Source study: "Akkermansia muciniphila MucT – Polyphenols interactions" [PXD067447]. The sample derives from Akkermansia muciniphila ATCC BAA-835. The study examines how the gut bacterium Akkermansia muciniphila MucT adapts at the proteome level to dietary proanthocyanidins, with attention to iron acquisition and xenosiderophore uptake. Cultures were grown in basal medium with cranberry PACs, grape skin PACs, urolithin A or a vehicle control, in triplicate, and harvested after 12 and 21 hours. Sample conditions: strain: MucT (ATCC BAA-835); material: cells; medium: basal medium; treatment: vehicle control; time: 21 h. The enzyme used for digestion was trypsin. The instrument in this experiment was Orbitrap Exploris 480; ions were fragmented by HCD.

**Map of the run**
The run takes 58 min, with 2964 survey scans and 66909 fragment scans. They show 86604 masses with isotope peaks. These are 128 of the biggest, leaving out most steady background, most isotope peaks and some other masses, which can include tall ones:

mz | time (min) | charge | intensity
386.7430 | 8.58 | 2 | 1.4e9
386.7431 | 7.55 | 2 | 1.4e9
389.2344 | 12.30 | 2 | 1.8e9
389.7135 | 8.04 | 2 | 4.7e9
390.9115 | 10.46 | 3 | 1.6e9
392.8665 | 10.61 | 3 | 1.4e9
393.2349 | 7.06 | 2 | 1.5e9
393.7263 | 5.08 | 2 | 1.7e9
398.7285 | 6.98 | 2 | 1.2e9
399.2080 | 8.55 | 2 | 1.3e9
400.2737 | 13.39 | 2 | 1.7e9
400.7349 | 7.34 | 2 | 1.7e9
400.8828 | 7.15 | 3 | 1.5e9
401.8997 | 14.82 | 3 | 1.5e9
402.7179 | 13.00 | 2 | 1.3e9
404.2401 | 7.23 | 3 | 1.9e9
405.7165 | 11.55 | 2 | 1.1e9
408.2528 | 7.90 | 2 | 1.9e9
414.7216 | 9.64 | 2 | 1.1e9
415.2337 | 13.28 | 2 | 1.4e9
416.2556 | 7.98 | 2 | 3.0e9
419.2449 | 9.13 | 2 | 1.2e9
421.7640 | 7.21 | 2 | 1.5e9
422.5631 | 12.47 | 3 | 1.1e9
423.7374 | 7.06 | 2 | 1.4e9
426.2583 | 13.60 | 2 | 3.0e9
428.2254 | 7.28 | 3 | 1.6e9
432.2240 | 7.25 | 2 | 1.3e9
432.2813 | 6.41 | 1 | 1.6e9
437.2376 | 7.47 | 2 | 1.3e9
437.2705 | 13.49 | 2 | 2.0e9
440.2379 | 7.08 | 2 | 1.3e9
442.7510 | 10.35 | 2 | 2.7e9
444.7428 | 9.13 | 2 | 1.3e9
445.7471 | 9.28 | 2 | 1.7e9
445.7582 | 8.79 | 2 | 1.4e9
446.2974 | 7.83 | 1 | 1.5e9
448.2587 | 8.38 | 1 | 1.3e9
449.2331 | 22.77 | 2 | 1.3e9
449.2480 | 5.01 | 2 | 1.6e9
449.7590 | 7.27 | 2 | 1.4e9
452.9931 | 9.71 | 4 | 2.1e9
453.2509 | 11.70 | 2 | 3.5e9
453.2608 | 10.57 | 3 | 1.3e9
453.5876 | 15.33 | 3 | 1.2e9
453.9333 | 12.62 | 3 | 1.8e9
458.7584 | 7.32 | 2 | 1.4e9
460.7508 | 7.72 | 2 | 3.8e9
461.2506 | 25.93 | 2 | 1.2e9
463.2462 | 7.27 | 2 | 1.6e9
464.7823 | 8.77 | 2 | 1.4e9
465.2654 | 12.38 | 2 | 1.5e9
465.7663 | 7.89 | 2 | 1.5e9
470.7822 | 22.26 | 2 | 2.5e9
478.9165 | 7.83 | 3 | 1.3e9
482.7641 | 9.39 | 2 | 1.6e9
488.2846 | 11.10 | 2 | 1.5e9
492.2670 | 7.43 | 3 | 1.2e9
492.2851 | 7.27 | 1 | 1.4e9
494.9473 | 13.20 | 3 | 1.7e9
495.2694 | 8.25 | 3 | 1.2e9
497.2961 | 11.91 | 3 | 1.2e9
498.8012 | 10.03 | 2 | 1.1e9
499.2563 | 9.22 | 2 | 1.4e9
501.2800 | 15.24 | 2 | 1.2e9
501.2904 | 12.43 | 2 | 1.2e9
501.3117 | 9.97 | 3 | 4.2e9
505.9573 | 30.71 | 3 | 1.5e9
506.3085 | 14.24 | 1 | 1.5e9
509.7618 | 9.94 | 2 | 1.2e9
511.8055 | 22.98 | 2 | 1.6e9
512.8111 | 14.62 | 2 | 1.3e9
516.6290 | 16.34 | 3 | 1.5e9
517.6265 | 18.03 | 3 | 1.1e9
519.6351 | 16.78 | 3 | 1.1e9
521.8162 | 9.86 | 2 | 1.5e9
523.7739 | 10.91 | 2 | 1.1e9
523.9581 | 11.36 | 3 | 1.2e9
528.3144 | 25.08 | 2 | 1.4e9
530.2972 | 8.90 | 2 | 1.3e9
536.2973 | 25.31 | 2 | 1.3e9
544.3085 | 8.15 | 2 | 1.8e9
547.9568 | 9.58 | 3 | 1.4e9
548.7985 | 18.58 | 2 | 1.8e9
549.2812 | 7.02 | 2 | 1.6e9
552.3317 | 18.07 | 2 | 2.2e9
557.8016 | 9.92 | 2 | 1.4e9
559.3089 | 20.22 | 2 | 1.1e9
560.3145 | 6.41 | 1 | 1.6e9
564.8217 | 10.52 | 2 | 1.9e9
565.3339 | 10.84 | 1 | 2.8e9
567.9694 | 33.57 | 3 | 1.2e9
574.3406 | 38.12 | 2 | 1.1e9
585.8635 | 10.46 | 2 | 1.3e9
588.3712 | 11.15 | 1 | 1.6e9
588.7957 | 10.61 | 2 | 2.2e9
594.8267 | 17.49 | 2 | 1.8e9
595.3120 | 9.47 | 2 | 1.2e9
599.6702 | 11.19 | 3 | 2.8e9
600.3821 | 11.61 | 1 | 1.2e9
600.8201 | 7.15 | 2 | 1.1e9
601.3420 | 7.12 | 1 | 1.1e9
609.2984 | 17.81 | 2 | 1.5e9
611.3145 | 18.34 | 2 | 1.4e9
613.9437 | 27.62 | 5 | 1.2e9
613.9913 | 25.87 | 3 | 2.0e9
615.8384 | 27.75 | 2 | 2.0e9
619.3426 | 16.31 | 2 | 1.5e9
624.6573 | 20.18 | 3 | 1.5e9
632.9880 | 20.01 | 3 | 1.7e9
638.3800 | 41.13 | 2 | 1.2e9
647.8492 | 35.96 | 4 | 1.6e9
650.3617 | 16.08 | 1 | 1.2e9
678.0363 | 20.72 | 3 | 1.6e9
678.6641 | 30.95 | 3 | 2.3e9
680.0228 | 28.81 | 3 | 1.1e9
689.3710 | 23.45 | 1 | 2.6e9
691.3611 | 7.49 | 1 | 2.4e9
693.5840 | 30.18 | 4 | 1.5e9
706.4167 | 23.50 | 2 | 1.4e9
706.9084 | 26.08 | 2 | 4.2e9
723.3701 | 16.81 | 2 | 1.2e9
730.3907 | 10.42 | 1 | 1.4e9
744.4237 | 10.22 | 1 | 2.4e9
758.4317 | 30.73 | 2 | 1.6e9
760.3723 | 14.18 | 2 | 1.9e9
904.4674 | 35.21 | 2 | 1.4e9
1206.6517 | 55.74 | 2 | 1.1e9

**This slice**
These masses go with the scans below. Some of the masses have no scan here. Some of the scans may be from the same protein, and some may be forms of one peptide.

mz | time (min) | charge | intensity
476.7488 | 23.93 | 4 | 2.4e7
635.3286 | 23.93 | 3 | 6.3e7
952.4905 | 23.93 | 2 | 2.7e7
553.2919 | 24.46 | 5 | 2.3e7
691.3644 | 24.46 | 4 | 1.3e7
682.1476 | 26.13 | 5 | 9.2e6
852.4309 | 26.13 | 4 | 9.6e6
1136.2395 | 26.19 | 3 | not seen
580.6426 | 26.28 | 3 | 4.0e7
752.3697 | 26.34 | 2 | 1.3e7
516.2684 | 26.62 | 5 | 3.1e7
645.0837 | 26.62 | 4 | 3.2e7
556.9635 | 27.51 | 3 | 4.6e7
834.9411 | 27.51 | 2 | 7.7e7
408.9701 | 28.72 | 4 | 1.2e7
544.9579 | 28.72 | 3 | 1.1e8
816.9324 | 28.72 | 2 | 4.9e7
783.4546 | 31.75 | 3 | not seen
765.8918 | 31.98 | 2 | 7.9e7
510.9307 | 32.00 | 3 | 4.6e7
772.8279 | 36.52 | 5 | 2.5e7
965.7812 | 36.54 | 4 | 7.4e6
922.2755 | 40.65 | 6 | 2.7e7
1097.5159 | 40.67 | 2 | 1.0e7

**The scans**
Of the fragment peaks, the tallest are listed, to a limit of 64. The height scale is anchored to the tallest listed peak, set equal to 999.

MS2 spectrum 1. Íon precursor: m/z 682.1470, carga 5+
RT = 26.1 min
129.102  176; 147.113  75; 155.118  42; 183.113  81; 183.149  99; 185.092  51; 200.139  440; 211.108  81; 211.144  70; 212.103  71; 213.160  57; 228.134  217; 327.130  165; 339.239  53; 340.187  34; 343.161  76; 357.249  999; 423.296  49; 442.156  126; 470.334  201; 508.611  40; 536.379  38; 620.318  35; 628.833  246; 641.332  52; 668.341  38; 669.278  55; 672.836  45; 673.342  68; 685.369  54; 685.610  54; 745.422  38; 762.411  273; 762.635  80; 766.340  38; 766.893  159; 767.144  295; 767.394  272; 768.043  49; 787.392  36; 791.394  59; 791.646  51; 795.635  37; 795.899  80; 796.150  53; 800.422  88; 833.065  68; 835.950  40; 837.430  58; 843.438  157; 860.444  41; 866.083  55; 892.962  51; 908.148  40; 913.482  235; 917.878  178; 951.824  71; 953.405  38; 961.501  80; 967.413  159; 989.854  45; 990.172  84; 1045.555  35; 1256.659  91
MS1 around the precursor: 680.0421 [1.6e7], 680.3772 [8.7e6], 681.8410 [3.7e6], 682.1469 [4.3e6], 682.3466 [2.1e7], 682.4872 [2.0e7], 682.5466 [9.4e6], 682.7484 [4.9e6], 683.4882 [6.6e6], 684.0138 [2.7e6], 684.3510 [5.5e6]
Potential peptides:
1. NLDPNDPIEVSYKHNFPGLPNGKDNKDQLK	0.99
Source protein: Sulfatase (Amuc_0121, B2ULS2)
Fragment matches: a2+ at 200.14; y14++ at 762.41; y20+++ at 767.39; y11++ at 628.83; y24+++ at 913.48; b2+ at 228.13; y1-H2O+ at 129.10; DPN internal at 327.13; y22+++ at 843.44; DPND internal at 442.16; PI-CO internal at 183.15; y11+ at 1256.66; y21+++ at 800.42; b2-NH3+ at 211.11; y17++ at 961.50; b3+ at 343.16; y1+ at 147.11; PN internal at 212.10; y25+++ at 951.82; PI internal at 211.14; b6+ at 669.28; y12++ at 685.37; y17+++ at 641.33; y16++ at 892.96; y26+++ at 989.85; y7+ at 860.44; y14+++ at 508.61; y15++ at 835.95; y6+ at 745.42; b7+ at 766.34; y11-NH3++ at 620.32; y9+ at 1045.56; PIE internal at 340.19

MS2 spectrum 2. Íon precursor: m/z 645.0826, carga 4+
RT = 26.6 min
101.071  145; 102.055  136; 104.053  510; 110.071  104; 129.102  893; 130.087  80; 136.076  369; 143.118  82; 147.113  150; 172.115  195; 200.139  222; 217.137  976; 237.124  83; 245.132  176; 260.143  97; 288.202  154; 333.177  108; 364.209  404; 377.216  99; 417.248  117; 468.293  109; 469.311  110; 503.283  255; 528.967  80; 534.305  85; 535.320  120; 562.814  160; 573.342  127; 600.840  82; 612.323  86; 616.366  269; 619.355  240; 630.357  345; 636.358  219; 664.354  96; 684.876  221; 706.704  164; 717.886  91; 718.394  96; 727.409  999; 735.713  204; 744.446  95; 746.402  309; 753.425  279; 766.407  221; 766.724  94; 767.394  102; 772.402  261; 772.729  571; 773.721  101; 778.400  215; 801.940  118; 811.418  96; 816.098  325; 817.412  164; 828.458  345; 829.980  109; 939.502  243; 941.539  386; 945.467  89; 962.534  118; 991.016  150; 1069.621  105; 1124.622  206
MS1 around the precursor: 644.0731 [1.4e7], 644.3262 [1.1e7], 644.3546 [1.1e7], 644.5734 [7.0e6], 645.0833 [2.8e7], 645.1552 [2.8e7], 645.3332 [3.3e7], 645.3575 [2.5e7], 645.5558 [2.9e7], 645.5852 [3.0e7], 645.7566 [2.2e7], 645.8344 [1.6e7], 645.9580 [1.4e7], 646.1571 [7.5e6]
Potential peptides:
1. MLQSHGYKTYMIGKWHLGLGEK	0.99
Source protein: Sulfatase (Amuc_0121, B2ULS2)
Fragment matches: a2+ at 217.14; y1-H2O+ at 129.10; imm(M) at 104.05; imm(Y) at 136.08; y21+++ at 816.10; y7+ at 753.43; y6+ at 616.37; y5+ at 503.28; y8+ at 939.50; y11++ at 619.36; y13++ at 766.41; y12++ at 684.88; y20+++ at 778.40; y10+ at 1124.62; y19+++ at 735.71; b2+ at 245.13; y18+++ at 706.70; y10++ at 562.81; y1+ at 147.11; y17++ at 991.02; imm(Q) at 101.07; imm(E) at 102.06; y3+ at 333.18; imm(H) at 110.07; y7++ at 377.22; b8+ at 945.47; y21++++ at 612.32; y9++ at 534.31; y1-NH3+ at 130.09

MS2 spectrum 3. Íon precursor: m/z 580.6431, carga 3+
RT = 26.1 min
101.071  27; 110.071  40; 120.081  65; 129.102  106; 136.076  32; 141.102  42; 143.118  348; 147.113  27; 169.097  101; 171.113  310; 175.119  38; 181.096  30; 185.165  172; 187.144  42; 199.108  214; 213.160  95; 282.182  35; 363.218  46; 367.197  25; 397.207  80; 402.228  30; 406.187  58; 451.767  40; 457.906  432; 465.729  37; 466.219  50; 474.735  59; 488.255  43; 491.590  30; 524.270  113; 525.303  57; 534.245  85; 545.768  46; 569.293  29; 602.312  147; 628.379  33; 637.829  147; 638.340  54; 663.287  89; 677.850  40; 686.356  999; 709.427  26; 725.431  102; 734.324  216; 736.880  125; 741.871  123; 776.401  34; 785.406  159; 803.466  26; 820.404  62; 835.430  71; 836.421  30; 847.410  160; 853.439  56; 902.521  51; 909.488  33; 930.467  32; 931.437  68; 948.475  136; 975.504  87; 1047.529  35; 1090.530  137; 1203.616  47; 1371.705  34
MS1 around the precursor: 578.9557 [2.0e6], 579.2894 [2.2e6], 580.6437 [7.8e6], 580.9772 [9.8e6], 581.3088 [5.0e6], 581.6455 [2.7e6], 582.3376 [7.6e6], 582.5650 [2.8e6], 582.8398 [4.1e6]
Potential peptides:
1. GIPTPAIDKLAEQGC[+71.0371]R	0.75
Source protein: Sulfatase (Amuc_0121, B2ULS2), if the peptide is right
Fragment matches: y12++ at 686.36; a2+ at 143.12; b2+ at 171.11; y6+ at 734.32; PT internal at 199.11; y7+ at 847.41; y14++ at 785.41; y11++ at 637.83; y10++ at 602.31; y9+ at 1090.53; y13++ at 736.88; PA internal at 169.10; y5+ at 663.29; y8+ at 975.50; y4+ at 534.25; PAID internal at 397.21; y3+ at 406.19; PAIDK internal at 525.30; y10+ at 1203.62; y9++ at 545.77; y8++ at 488.26; PA-CO internal at 141.10; y1+ at 175.12; PAI internal at 282.18; y12+ at 1371.71; y14-H2O++ at 776.40; y13+++ at 491.59; PT-H2O internal at 181.10; imm(Q) at 101.07; PTPA internal at 367.20

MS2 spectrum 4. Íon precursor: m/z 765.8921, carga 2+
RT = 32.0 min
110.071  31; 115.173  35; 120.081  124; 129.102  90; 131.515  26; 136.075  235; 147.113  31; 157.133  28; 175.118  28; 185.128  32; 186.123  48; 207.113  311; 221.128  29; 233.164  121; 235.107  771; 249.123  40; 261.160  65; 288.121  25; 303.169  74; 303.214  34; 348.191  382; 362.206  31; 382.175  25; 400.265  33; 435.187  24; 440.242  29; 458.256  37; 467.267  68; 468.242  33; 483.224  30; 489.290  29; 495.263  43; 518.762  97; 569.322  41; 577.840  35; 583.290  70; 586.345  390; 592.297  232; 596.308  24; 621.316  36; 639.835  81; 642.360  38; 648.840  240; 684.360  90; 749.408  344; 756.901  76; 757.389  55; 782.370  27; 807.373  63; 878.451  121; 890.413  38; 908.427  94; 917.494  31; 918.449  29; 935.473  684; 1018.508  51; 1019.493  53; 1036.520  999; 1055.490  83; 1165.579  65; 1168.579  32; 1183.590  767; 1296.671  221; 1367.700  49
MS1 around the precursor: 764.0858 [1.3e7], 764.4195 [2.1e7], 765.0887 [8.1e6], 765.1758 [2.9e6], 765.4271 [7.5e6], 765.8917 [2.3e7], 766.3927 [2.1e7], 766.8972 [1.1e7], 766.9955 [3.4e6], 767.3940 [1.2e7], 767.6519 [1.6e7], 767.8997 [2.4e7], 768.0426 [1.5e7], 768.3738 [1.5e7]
Potential peptides:
1. YALFTGEYPWRK	0.99
Source protein: Sulfatase (Amuc_0121, B2ULS2)
Fragment matches: y8+ at 1036.52; b2+ at 235.11; y9+ at 1183.59; y7+ at 935.47; y4+ at 586.35; b3+ at 348.19; y5+ at 749.41; a2+ at 207.11; y10++ at 648.84; imm(Y) at 136.08; y9++ at 592.30; y10+ at 1296.67; imm(F) at 120.08; y6+ at 878.45; LF-CO internal at 233.16; y8++ at 518.76; y1-H2O+ at 129.10; y11++ at 684.36; y10-H2O++ at 639.84; y9-H2O++ at 583.29; a4+ at 467.27; y9-H2O+ at 1165.58; LF internal at 261.16; y8-NH3+ at 1019.49; y8-H2O+ at 1018.51; y11+ at 1367.70; b4+ at 495.26; y4-NH3+ at 569.32; FT internal at 249.12; y2+ at 303.21; y7++ at 468.24; AL internal at 185.13; LFT internal at 362.21; y1+ at 147.11; y7-NH3+ at 918.45; y3+ at 489.29; PWR internal at 440.24; FT-CO internal at 221.13; AL-CO internal at 157.13; b7+ at 782.37; TGE internal at 288.12; FTGE internal at 435.19; b5+ at 596.31

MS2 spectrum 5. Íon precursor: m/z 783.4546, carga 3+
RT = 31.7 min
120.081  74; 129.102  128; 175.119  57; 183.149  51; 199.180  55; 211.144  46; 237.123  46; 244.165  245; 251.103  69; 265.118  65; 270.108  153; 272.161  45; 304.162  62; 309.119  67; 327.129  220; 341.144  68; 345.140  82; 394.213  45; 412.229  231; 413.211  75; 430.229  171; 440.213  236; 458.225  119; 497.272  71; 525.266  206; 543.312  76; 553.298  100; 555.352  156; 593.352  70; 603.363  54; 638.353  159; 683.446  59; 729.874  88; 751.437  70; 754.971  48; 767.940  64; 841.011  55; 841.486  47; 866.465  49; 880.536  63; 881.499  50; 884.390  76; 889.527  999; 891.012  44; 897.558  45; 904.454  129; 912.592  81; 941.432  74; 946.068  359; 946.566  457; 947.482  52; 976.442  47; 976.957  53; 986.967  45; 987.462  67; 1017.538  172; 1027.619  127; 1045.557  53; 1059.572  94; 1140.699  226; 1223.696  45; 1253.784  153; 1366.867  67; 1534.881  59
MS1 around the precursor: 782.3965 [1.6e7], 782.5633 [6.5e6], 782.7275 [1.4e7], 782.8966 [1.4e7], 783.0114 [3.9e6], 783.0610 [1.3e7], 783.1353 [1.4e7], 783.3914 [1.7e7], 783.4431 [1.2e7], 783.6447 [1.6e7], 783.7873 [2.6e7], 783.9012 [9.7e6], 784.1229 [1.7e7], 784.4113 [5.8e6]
Potential peptides:
1. EGTGILPGDAALIIDTKKPTLPK	0.99
Source protein: Sulfatase (Amuc_0121, B2ULS2)
Fragment matches: y17++ at 889.53; y18++ iso1 at 946.57; y18++ at 946.07; y2+ at 244.17; b5-H2O+ at 440.21; y10+ at 1140.70; b4-H2O+ at 327.13; PGDAAL internal at 525.27; a5+ at 430.23; y5+ at 555.35; y11+ at 1253.78; b3-H2O+ at 270.11; y1-H2O+ at 129.10; y9+ at 1027.62; b5+ at 458.23; b6-H2O+ at 553.30; b4+ at 345.14; y8+ at 912.59; PGDA internal at 341.14; y12+ at 1366.87; y6+ at 683.45; LP-CO internal at 183.15; y14++ at 754.97; LP internal at 211.14; TGI internal at 272.16

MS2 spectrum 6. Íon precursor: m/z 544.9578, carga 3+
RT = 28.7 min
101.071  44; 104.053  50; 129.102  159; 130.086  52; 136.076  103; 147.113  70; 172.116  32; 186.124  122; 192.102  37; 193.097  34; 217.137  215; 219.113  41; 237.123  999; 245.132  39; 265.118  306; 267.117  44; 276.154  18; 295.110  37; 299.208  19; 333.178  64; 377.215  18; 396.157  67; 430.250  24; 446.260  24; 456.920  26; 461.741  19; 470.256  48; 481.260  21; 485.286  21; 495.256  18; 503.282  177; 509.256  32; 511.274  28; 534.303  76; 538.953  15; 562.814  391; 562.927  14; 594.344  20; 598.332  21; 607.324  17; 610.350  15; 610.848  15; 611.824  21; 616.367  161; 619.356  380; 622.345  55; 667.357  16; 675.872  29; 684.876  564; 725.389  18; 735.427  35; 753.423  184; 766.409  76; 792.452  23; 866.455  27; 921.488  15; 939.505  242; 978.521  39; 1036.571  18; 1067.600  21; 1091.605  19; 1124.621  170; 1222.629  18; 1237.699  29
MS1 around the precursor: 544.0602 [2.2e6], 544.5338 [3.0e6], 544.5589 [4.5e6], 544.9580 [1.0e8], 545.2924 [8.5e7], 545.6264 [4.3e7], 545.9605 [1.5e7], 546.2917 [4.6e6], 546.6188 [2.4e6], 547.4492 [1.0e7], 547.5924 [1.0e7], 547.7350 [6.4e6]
Compared with scan 2, this peptide measures about 944.45 Da lighter. Recurring here: scan 2's y7++, y8+, y9++, y10+, y10++, y11++, y12++ and y13++.
Potential peptides:
1. TYMIGKWHLGLGEK	0.99
Source protein: Sulfatase (Amuc_0121, B2ULS2)
Fragment matches: a2+ at 237.12; y12++ at 684.88; y10++ at 562.81; y11++ at 619.36; b2+ at 265.12; y8+ at 939.51; MI-CO internal at 217.14; y7+ at 753.42; y5+ at 503.28; y10+ at 1124.62; y6+ at 616.37; y1-H2O+ at 129.10; GK internal at 186.12; imm(Y) at 136.08; y13++ at 766.41; y9++ at 534.30; y1+ at 147.11; b3+ at 396.16; y3+ at 333.18; y1-NH3+ at 130.09; imm(M) at 104.05; y8++ at 470.26; YM-CO internal at 267.12; MI internal at 245.13; YM internal at 295.11; b8++ at 509.26; y11+ at 1237.70; y12-H2O++ at 675.87; y13+++ at 511.27; y12+++ at 456.92; MIGK internal at 430.25; y4+ at 446.26; y9+ at 1067.60; IGKW internal at 485.29; y8-NH3++ at 461.74; IGK internal at 299.21; y7++ at 377.22; y2+ at 276.15; y8-H2O+ at 921.49; y11-NH3++ at 610.85; precursor-H2O+++ at 538.95; y11-H2O++ at 610.35

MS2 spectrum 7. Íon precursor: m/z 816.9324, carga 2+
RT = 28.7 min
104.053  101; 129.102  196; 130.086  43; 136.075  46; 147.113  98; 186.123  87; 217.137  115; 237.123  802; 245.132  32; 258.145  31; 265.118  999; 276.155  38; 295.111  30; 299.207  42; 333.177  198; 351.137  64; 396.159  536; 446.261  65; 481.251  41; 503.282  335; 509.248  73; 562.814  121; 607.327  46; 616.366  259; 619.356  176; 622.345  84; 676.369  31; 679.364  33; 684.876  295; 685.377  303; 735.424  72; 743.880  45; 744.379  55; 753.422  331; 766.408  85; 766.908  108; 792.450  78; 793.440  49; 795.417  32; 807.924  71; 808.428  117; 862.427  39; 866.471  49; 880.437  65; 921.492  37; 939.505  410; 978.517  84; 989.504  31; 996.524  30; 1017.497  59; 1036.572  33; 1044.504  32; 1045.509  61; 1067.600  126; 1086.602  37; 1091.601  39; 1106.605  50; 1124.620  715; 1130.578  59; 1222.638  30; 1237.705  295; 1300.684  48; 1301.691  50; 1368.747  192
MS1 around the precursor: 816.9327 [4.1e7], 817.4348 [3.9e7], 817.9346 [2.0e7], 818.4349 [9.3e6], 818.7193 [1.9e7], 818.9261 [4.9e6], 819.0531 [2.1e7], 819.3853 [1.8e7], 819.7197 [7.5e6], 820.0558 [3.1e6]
Same neutral mass as scan 6, in a different charge state and at about the same time. Recurring here: that scan's y8+, y9+, y10+, y10++, y11+, y11++, y12++ and y13++.
Potential peptides:
1. TYMIGKWHLGLGEK	0.99
Source protein: Sulfatase (Amuc_0121, B2ULS2)
Fragment matches: b2+ at 265.12; a2+ at 237.12; y10+ at 1124.62; b3+ at 396.16; y8+ at 939.51; y5+ at 503.28; y7+ at 753.42; y12++ iso1 at 685.38; y12++ at 684.88; y11+ at 1237.71; y6+ at 616.37; y3+ at 333.18; y1-H2O+ at 129.10; y12+ at 1368.75; y11++ at 619.36; y9+ at 1067.60; y10++ at 562.81; precursor-H2O++ iso1 at 808.43; MI-CO internal at 217.14; y13++ iso1 at 766.91; imm(M) at 104.05; y1+ at 147.11; GK internal at 186.12; y13++ at 766.41; b4+ at 509.25; precursor-H2O++ at 807.92; b7+ at 880.44; y4+ at 446.26; b9+ at 1130.58; b8+ at 1017.50; b13++ iso1 at 744.38; y10-H2O+ at 1106.61; b11+ iso1 at 1301.69; b11+ at 1300.68; imm(Y) at 136.08; b13++ at 743.88; y1-NH3+ at 130.09; IGK internal at 299.21; a4+ at 481.25; b7-H2O+ at 862.43; y2+ at 276.16; y8-H2O+ at 921.49; b12++ at 679.36; MI internal at 245.13; y2-H2O+ at 258.15; y12-NH3++ at 676.37; a8+ at 989.50; YM internal at 295.11

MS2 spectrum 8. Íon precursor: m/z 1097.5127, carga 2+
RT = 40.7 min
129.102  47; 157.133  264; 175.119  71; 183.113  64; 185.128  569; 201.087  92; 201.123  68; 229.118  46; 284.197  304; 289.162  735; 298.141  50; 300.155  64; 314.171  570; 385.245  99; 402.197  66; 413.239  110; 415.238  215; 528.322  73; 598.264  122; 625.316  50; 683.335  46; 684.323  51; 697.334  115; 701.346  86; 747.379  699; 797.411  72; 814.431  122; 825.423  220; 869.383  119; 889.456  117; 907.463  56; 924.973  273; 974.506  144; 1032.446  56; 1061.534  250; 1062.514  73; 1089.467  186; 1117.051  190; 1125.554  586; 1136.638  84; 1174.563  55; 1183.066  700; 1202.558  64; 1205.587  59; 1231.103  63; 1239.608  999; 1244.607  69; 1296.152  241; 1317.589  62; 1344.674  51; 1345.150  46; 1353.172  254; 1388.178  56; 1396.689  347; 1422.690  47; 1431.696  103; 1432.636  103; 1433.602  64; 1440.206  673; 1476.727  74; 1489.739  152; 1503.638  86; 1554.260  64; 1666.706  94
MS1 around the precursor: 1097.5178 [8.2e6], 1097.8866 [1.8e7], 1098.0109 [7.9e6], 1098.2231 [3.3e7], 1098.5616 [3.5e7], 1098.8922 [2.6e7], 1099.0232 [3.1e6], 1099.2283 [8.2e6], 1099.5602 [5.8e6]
Potential peptides:
1. AIVMIYADDLGYGDVGCYGAK	0.99
Source protein: Sulfatase (Amuc_0121, B2ULS2)
Fragment matches: b2+ at 185.13; b3+ at 284.20; a2+ at 157.13; b4+ at 415.24; y11+ at 1089.47; y6+ at 598.26; y9+ at 869.38; y7+ at 697.33; y16+ at 1666.71; y15+ at 1503.64; b5+ at 528.32; y2-NH3+ at 201.12; y12+ at 1202.56; y13+ at 1317.59; y10+ at 1032.45; y1-H2O+ at 129.10

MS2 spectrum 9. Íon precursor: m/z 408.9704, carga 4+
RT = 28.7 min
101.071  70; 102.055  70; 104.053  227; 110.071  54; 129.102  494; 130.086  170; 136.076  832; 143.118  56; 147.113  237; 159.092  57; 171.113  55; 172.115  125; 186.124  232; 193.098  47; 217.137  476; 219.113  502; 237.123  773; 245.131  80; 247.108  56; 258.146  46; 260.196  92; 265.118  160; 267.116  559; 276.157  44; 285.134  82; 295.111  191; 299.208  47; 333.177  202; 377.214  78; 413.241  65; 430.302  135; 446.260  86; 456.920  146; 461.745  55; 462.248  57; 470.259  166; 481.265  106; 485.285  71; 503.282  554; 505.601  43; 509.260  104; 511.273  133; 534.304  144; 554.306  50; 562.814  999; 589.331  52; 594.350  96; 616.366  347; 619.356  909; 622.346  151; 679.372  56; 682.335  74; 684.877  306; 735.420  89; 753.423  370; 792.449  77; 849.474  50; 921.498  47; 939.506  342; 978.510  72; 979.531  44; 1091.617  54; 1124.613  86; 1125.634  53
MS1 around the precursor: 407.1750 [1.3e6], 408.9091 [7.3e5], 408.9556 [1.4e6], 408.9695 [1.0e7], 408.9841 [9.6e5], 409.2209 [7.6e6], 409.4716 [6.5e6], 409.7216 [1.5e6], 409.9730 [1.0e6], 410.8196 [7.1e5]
The same neutral mass as scan 6, at another charge and at about the same time. Shared peaks include scan 6's y8++, y9++, y10+, y10++, y11++, y12++, y12+++ and y13+++.
Potential peptides:
1. TYMIGKWHLGLGEK	0.99
Source protein: Sulfatase (Amuc_0121, B2ULS2)
Fragment matches: y10++ at 562.81; y11++ at 619.36; imm(Y) at 136.08; a2+ at 237.12; YM-CO internal at 267.12; y5+ at 503.28; y1-H2O+ at 129.10; MI-CO internal at 217.14; y7+ at 753.42; y6+ at 616.37; y8+ at 939.51; y12++ at 684.88; y1+ at 147.11; GK internal at 186.12; imm(M) at 104.05; y3+ at 333.18; YM internal at 295.11; y1-NH3+ at 130.09; y8++ at 470.26; b2+ at 265.12; y12+++ at 456.92; y9++ at 534.30; y13+++ at 511.27; GKWH internal at 509.26; y7-H2O+ at 735.42; y10+ at 1124.61; y4+ at 446.26; MI internal at 245.13; y7++ at 377.21; IGKW internal at 485.29; imm(E) at 102.06; y11+++ at 413.24; imm(W) at 159.09; y8-NH3++ iso1 at 462.25; IG-CO internal at 143.12; b2-H2O+ at 247.11; IG internal at 171.11; y8-NH3++ at 461.75; imm(H) at 110.07; y10-NH3++ at 554.31; IGK internal at 299.21; y8-H2O+ at 921.50; y2-H2O+ at 258.15; y2+ at 276.16

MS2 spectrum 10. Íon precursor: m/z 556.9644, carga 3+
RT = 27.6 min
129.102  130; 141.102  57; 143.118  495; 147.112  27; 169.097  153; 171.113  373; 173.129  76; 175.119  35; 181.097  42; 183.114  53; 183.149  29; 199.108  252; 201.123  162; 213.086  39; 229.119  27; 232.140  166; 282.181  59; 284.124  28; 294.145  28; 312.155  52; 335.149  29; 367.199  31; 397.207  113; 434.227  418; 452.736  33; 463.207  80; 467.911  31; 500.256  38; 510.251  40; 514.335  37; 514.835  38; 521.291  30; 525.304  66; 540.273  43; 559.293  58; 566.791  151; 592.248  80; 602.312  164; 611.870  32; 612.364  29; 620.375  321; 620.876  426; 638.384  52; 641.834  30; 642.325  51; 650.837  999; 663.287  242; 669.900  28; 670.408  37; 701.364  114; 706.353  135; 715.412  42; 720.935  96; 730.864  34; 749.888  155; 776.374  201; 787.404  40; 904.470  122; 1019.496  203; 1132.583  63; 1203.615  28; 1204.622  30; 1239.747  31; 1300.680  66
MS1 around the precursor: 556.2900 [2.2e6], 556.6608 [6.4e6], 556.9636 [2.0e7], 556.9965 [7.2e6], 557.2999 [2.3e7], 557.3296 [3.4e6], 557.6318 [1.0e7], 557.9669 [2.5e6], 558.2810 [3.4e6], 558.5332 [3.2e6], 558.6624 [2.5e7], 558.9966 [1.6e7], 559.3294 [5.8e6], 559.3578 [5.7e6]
Potential peptides:
1. GIPTPAIDKLAEQGCR	0.99
Source protein: Sulfatase (Amuc_0121, B2ULS2)
Fragment matches: y12++ at 650.84; a2+ at 143.12; b2+ at 171.11; PT internal at 199.11; y6+ at 663.29; y9+ at 1019.50; y7+ at 776.37; y11++ at 602.31; ID-CO internal at 201.12; y14++ at 749.89; PA internal at 169.10; y10++ at 566.79; y8+ at 904.47; y13++ at 701.36; PAID internal at 397.21; y4+ at 463.21; y5+ at 592.25; PAIDK internal at 525.30; y12+ at 1300.68; y10+ at 1132.58; PAI internal at 282.18; PA-CO internal at 141.10; PAIDKL internal at 638.38; y12-NH3++ at 642.33; PT-H2O internal at 181.10; y9++ at 510.25; y1+ at 175.12; y8++ at 452.74; PTPA internal at 367.20; y13+++ at 467.91; y11+ iso1 at 1204.62; y12-H2O++ at 641.83; y3+ at 335.15; y11+ at 1203.62; ID internal at 229.12

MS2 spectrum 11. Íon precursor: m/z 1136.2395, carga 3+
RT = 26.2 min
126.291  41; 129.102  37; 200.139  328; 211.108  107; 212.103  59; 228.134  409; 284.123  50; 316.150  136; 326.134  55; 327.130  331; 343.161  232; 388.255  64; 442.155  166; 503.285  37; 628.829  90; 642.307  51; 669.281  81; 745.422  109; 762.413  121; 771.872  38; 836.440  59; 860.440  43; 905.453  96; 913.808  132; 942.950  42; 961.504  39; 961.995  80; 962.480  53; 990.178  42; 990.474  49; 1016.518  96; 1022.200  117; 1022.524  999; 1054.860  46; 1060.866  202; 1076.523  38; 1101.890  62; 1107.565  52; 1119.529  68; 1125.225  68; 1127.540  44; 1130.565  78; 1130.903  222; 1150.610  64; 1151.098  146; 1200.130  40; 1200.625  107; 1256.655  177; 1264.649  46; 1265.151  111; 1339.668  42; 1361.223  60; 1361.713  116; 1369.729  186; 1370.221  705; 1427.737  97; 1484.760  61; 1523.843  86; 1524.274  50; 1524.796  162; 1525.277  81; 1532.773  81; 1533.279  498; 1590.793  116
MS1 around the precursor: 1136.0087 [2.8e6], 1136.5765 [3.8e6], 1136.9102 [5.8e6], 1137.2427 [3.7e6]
The same neutral mass as scan 1, in a different charge state and at about the same time. The peaks in common include scan 1's b3+, b6+, y6+, y7+, y11+, y11++, y14++ and y17++.
Potential peptides:
1. NLDPNDPIEVSYKHNFPGLPNGKDNKDQLK	0.90
Source protein: Sulfatase (Amuc_0121, B2ULS2)
Fragment matches: b2+ at 228.13; DPN internal at 327.13; a2+ at 200.14; b3+ at 343.16; precursor-NH3+++ iso1 at 1130.90; y12+ at 1369.73; y11+ at 1256.66; DPND internal at 442.16; EVS internal at 316.15; y14++ at 762.41; y24-NH3++ iso1 at 1361.71; b23-H2O++ at 1265.15; y6+ at 745.42; y21++ iso1 at 1200.63; b2-NH3+ at 211.11; y11++ at 628.83; y14+ at 1523.84; b6+ at 669.28; y27++ at 1532.77; precursor-NH3+++ at 1130.57; y3+ at 388.26; y20++ at 1150.61; y24-NH3++ at 1361.22; b3-NH3+ at 326.13; y27-NH3++ at 1524.27; y22++ at 1264.65; y7+ at 860.44; y21++ at 1200.13; y17++ at 961.50; y4+ at 503.29; y1-H2O+ at 129.10

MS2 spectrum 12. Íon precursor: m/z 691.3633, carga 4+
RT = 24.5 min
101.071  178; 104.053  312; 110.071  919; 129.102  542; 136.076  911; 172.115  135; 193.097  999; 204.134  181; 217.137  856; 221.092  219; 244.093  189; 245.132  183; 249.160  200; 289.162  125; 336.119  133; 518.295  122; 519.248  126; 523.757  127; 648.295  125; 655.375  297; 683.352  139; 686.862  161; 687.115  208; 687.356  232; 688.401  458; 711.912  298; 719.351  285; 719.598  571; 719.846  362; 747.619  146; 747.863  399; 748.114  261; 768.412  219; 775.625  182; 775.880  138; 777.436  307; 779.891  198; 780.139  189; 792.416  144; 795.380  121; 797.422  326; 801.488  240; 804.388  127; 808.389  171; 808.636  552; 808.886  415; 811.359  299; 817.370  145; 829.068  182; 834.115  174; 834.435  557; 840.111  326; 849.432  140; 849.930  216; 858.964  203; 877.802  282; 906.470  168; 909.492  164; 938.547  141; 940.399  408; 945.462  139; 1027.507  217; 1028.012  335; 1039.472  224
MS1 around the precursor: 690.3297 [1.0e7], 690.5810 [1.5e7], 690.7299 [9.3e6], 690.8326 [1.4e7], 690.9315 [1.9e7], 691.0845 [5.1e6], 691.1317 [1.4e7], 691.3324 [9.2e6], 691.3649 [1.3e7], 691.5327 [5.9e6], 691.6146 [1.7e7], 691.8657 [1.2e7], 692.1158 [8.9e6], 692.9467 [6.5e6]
Against scan 2, this peptide measures about 185.12 Da heavier. Shared peaks include scan 2's b2+ and b8+. Shifted by that mass, divided by the ion's charge: that scan's y3+ to 518.30 (y5+ here), y5+ to 688.40 (y7+ here), y6+ to 801.49 (y8+ here), y7+ to 938.55 (y9+ here), y10++ to 655.38 (y12++ here).
Potential peptides:
1. MLQSHGYKTYMIGKWHLGLGEKGK	0.99
Source protein: Sulfatase (Amuc_0121, B2ULS2)
Fragment matches: GY-CO internal at 193.10; imm(H) at 110.07; imm(Y) at 136.08; a2+ at 217.14; y1-H2O+ at 129.10; y7+ at 688.40; y22+++ at 840.11; y21+++ at 797.42; imm(M) at 104.05; y14++ at 777.44; y13++ at 711.91; y12++ at 655.38; y23+++ at 877.80; y8+ at 801.49; y20+++ at 768.41; GY internal at 221.09; precursor-NH3++++ at 687.12; y15++ at 858.96; b2+ at 245.13; y2+ at 204.13; imm(Q) at 101.07; y16++ at 909.49; precursor-H2O++++ at 686.86; b7+ at 817.37; y9+ at 938.55; b8+ at 945.46; b9++ at 523.76; y5+ at 518.30

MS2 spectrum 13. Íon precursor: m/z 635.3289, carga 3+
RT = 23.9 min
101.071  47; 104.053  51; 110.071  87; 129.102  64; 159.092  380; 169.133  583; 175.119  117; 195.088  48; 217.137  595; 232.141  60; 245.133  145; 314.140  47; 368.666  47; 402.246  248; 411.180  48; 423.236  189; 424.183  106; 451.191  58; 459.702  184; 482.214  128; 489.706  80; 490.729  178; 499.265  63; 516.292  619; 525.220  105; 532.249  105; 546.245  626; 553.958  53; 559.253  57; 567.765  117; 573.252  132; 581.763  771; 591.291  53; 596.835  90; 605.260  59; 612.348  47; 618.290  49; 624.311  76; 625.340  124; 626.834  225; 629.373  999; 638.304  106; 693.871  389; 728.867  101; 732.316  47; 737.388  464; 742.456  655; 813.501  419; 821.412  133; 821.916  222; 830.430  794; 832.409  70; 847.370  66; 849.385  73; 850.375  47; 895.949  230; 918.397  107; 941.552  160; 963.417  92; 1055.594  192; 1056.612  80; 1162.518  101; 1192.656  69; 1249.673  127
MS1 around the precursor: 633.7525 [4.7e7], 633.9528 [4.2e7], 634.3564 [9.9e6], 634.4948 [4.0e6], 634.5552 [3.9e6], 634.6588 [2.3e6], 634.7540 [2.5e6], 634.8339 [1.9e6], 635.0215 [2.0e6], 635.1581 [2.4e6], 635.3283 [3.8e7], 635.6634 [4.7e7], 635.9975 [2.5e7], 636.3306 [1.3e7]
Potential peptides:
1. LMWSHGHNQAIINGIGR	0.99
Source protein: Sulfatase (Amuc_0121, B2ULS2)
Fragment matches: y6+ at 629.37; y15++ at 830.43; b10++ at 581.76; y7+ at 742.46; b9++ at 546.25; y5+ at 516.29; a2+ at 217.14; y14++ at 737.39; y8+ at 813.50; y13++ at 693.87; imm(W) at 159.09; y4+ at 402.25; y16++ at 895.95; y15-NH3++ at 821.92; y10+ at 1055.59; y9+ at 941.55; b2+ at 245.13; y15-H2O++ at 821.41; b10-NH3++ at 573.25; b8++ at 482.21; y12+ at 1249.67; y12++ at 625.34; y1+ at 175.12; b11++ at 638.30; b10+ at 1162.52; y14-NH3++ at 728.87; b8+ at 963.42; y11++ at 596.84; imm(H) at 110.07; b7+ at 849.39; y11+ at 1192.66; y5-NH3+ at 499.27; y2+ at 232.14; imm(M) at 104.05; WSH internal at 411.18; HG internal at 195.09; imm(Q) at 101.07; y6-NH3+ at 612.35

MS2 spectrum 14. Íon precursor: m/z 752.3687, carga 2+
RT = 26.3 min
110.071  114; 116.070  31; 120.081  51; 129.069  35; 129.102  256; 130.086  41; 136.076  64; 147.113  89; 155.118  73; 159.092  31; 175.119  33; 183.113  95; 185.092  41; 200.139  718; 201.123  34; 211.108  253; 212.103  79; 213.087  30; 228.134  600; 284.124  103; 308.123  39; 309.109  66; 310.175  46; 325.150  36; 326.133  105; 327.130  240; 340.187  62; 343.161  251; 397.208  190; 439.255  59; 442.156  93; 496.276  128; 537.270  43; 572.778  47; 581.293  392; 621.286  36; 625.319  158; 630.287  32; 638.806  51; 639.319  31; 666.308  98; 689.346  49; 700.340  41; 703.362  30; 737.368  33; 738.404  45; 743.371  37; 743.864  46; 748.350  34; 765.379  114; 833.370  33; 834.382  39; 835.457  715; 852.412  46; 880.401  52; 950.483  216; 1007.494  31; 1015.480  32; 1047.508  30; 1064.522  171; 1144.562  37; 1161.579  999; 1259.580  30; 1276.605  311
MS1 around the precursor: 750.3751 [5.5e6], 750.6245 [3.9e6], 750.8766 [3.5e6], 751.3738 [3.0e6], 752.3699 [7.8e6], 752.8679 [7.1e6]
Against scan 11, the neutral mass is about 1902.97 Da lighter. Recurring here: that scan's b2+ and b3+. Shifted by that mass, divided by the ion's charge: scan 11's y27++ to 581.29 (y10++ here).
Potential peptides:
1. NLDPNDPIEVSYK	0.99
Source protein: Sulfatase (Amuc_0121, B2ULS2)
Fragment matches: y10+ at 1161.58; a2+ at 200.14; y7+ at 835.46; b2+ at 228.13; y10++ at 581.29; y11+ at 1276.61; y1-H2O+ at 129.10; b2-NH3+ at 211.11; b3+ at 343.16; DPN internal at 327.13; y8+ at 950.48; y3+ at 397.21; y9+ at 1064.52; y5+ at 625.32; y4+ at 496.28; b3-NH3+ at 326.13; PNDPIE internal at 666.31; DPND internal at 442.16; y1+ at 147.11; PN internal at 212.10; imm(Y) at 136.08; PIE internal at 340.19; PIEV internal at 439.26; y11++ at 638.81; PIEVSY internal at 689.35; y10-NH3++ at 572.78; y2+ at 310.18; y6+ at 738.40; PNDPI internal at 537.27; y1-NH3+ at 130.09; DP-CO internal at 185.09; precursor-H2O++ at 743.37; y10-NH3+ at 1144.56; b3-H2O+ at 325.15; y11-NH3++ at 630.29; DP internal at 213.09; y11-NH3+ at 1259.58; y9-NH3+ at 1047.51

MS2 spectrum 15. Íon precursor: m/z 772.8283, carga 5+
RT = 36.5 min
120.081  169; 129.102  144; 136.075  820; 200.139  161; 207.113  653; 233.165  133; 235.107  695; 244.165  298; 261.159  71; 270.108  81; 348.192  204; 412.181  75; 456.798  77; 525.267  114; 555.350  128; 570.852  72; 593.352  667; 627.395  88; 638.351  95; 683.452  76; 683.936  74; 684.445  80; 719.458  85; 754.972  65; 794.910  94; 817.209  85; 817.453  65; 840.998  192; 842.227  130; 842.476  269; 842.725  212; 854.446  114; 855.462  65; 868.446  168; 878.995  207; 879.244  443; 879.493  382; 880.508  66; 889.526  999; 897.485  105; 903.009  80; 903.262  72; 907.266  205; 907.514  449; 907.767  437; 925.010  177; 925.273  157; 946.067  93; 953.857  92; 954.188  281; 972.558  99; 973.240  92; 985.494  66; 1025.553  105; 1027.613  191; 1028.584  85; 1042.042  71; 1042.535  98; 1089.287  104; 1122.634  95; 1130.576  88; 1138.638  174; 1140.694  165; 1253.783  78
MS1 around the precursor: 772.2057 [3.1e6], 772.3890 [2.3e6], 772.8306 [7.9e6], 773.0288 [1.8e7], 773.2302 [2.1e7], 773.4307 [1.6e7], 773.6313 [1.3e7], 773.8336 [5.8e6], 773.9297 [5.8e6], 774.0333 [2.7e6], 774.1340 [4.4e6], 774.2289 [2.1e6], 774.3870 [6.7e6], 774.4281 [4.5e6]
Against scan 5, this peptide measures about 1511.76 Da heavier. The peaks in common include scan 5's y2+, y5+, y9+, y10+, y11+, y14++, y17++ and y18++.
Potential peptides:
1. YALFTGEYPWRKEGTGILPGDAALIIDTKKPTLPK	0.99
Source protein: Sulfatase (Amuc_0121, B2ULS2)
Fragment matches: y17++ at 889.53; imm(Y) at 136.08; b2+ at 235.11; y17+++ at 593.35; a2+ at 207.11; y2+ at 244.17; b3+ at 348.19; y16++ at 841.00; y9+ at 1027.61; imm(F) at 120.08; y10+ at 1140.69; y1-H2O+ at 129.10; LF-CO internal at 233.17; y5+ at 555.35; PGDAAL internal at 525.27; y27+++ at 972.56; b18++ iso1 at 1042.54; y18++ at 946.07; y11++ at 627.40; y13++ at 719.46; PGD internal at 270.11; y12++ iso1 at 684.45; y11+ at 1253.78; y8++ at 456.80; PGDAA internal at 412.18; y12++ at 683.94; y10++ at 570.85; LF internal at 261.16; b18++ at 1042.04; b17++ at 985.49; y14++ at 754.97

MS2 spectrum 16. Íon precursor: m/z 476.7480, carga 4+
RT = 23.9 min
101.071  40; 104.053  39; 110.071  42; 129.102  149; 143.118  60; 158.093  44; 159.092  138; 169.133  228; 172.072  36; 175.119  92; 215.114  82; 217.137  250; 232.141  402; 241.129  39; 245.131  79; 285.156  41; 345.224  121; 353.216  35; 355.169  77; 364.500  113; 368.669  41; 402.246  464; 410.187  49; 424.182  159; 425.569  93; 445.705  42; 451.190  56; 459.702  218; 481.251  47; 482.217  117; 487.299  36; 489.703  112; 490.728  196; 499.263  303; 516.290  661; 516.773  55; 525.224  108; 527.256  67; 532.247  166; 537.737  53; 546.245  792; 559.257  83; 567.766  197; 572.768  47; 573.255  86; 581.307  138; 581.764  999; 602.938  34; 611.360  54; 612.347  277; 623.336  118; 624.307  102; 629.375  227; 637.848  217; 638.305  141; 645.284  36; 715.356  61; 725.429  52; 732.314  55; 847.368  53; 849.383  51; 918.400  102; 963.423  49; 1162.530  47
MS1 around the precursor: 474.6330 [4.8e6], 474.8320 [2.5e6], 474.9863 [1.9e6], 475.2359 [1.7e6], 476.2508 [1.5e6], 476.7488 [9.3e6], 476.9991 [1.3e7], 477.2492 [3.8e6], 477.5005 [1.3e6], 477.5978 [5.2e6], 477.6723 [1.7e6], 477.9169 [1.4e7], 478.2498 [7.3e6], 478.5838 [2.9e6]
Same neutral mass as scan 13, at another charge and at about the same time. Shared peaks include scan 13's b10+, b10++, b11++, y1+, y2+, y4+, y5+ and y6+.
Potential peptides:
1. LMWSHGHNQAIINGIGR	0.99
Source protein: Sulfatase (Amuc_0121, B2ULS2)
Fragment matches: b10++ at 581.76; b9++ at 546.25; y5+ at 516.29; y4+ at 402.25; y2+ at 232.14; y5-NH3+ at 499.26; y6-NH3+ at 612.35; a2+ at 217.14; y6+ at 629.38; b11++ at 638.31; imm(W) at 159.09; y3+ at 345.22; b8++ at 482.22; b9+++ at 364.50; y1+ at 175.12; b10-NH3++ at 573.26; y2-NH3+ at 215.11; b2+ at 245.13; b9-NH3++ at 537.74; y7-NH3+ at 725.43; b7+ at 849.38; b8+ at 963.42; b10+ at 1162.53; y1-NH3+ at 158.09; imm(H) at 110.07; ING internal at 285.16; imm(Q) at 101.07; imm(M) at 104.05; NG internal at 172.07

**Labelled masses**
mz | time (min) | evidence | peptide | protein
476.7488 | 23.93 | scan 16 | LMWSHGHNQAIINGIGR | Sulfatase (B2ULS2)
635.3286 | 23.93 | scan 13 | LMWSHGHNQAIINGIGR | Sulfatase (B2ULS2)
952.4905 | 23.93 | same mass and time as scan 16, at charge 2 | LMWSHGHNQAIINGIGR | Sulfatase (B2ULS2)
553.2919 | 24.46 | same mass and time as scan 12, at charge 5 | MLQSHGYKTYMIGKWHLGLGEKGK | Sulfatase (B2ULS2)
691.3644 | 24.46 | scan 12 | MLQSHGYKTYMIGKWHLGLGEKGK | Sulfatase (B2ULS2)
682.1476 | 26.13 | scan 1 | NLDPNDPIEVSYKHNFPGLPNGKDNKDQLK | Sulfatase (B2ULS2)
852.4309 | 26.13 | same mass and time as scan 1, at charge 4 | NLDPNDPIEVSYKHNFPGLPNGKDNKDQLK | Sulfatase (B2ULS2)
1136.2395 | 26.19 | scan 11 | NLDPNDPIEVSYKHNFPGLPNGKDNKDQLK | Sulfatase (B2ULS2)
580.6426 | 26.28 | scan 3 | GIPTPAIDKLAEQGC[+71.0371]R (uncertain) | Sulfatase (B2ULS2), if the peptide is right
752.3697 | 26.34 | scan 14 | NLDPNDPIEVSYK | Sulfatase (B2ULS2)
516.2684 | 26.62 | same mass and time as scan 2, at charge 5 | MLQSHGYKTYMIGKWHLGLGEK | Sulfatase (B2ULS2)
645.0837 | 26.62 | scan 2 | MLQSHGYKTYMIGKWHLGLGEK | Sulfatase (B2ULS2)
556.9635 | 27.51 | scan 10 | GIPTPAIDKLAEQGCR | Sulfatase (B2ULS2)
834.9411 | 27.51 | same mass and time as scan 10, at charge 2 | GIPTPAIDKLAEQGCR | Sulfatase (B2ULS2)
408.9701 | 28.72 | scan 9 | TYMIGKWHLGLGEK | Sulfatase (B2ULS2)
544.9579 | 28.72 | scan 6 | TYMIGKWHLGLGEK | Sulfatase (B2ULS2)
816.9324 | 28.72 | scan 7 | TYMIGKWHLGLGEK | Sulfatase (B2ULS2)
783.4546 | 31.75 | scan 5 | EGTGILPGDAALIIDTKKPTLPK | Sulfatase (B2ULS2)
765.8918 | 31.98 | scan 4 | YALFTGEYPWRK | Sulfatase (B2ULS2)
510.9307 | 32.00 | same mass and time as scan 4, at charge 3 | YALFTGEYPWRK | Sulfatase (B2ULS2)
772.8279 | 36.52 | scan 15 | YALFTGEYPWRKEGTGILPGDAALIIDTKKPTLPK | Sulfatase (B2ULS2)
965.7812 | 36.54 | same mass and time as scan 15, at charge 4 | YALFTGEYPWRKEGTGILPGDAALIIDTKKPTLPK | Sulfatase (B2ULS2)
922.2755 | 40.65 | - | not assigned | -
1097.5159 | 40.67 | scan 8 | AIVMIYADDLGYGDVGCYGAK | Sulfatase (B2ULS2)

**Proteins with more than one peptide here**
- Scans 1, 2, 4, 5, 6, 7, 8, 9, 10, 11, 12, 13, 14, 15 and 16: 11 peptides of Sulfatase (Amuc_0121, B2ULS2). These scans cover residues 31-67, 83-141 and 183-229 of its 526 residues. Scan 3 may belong here too.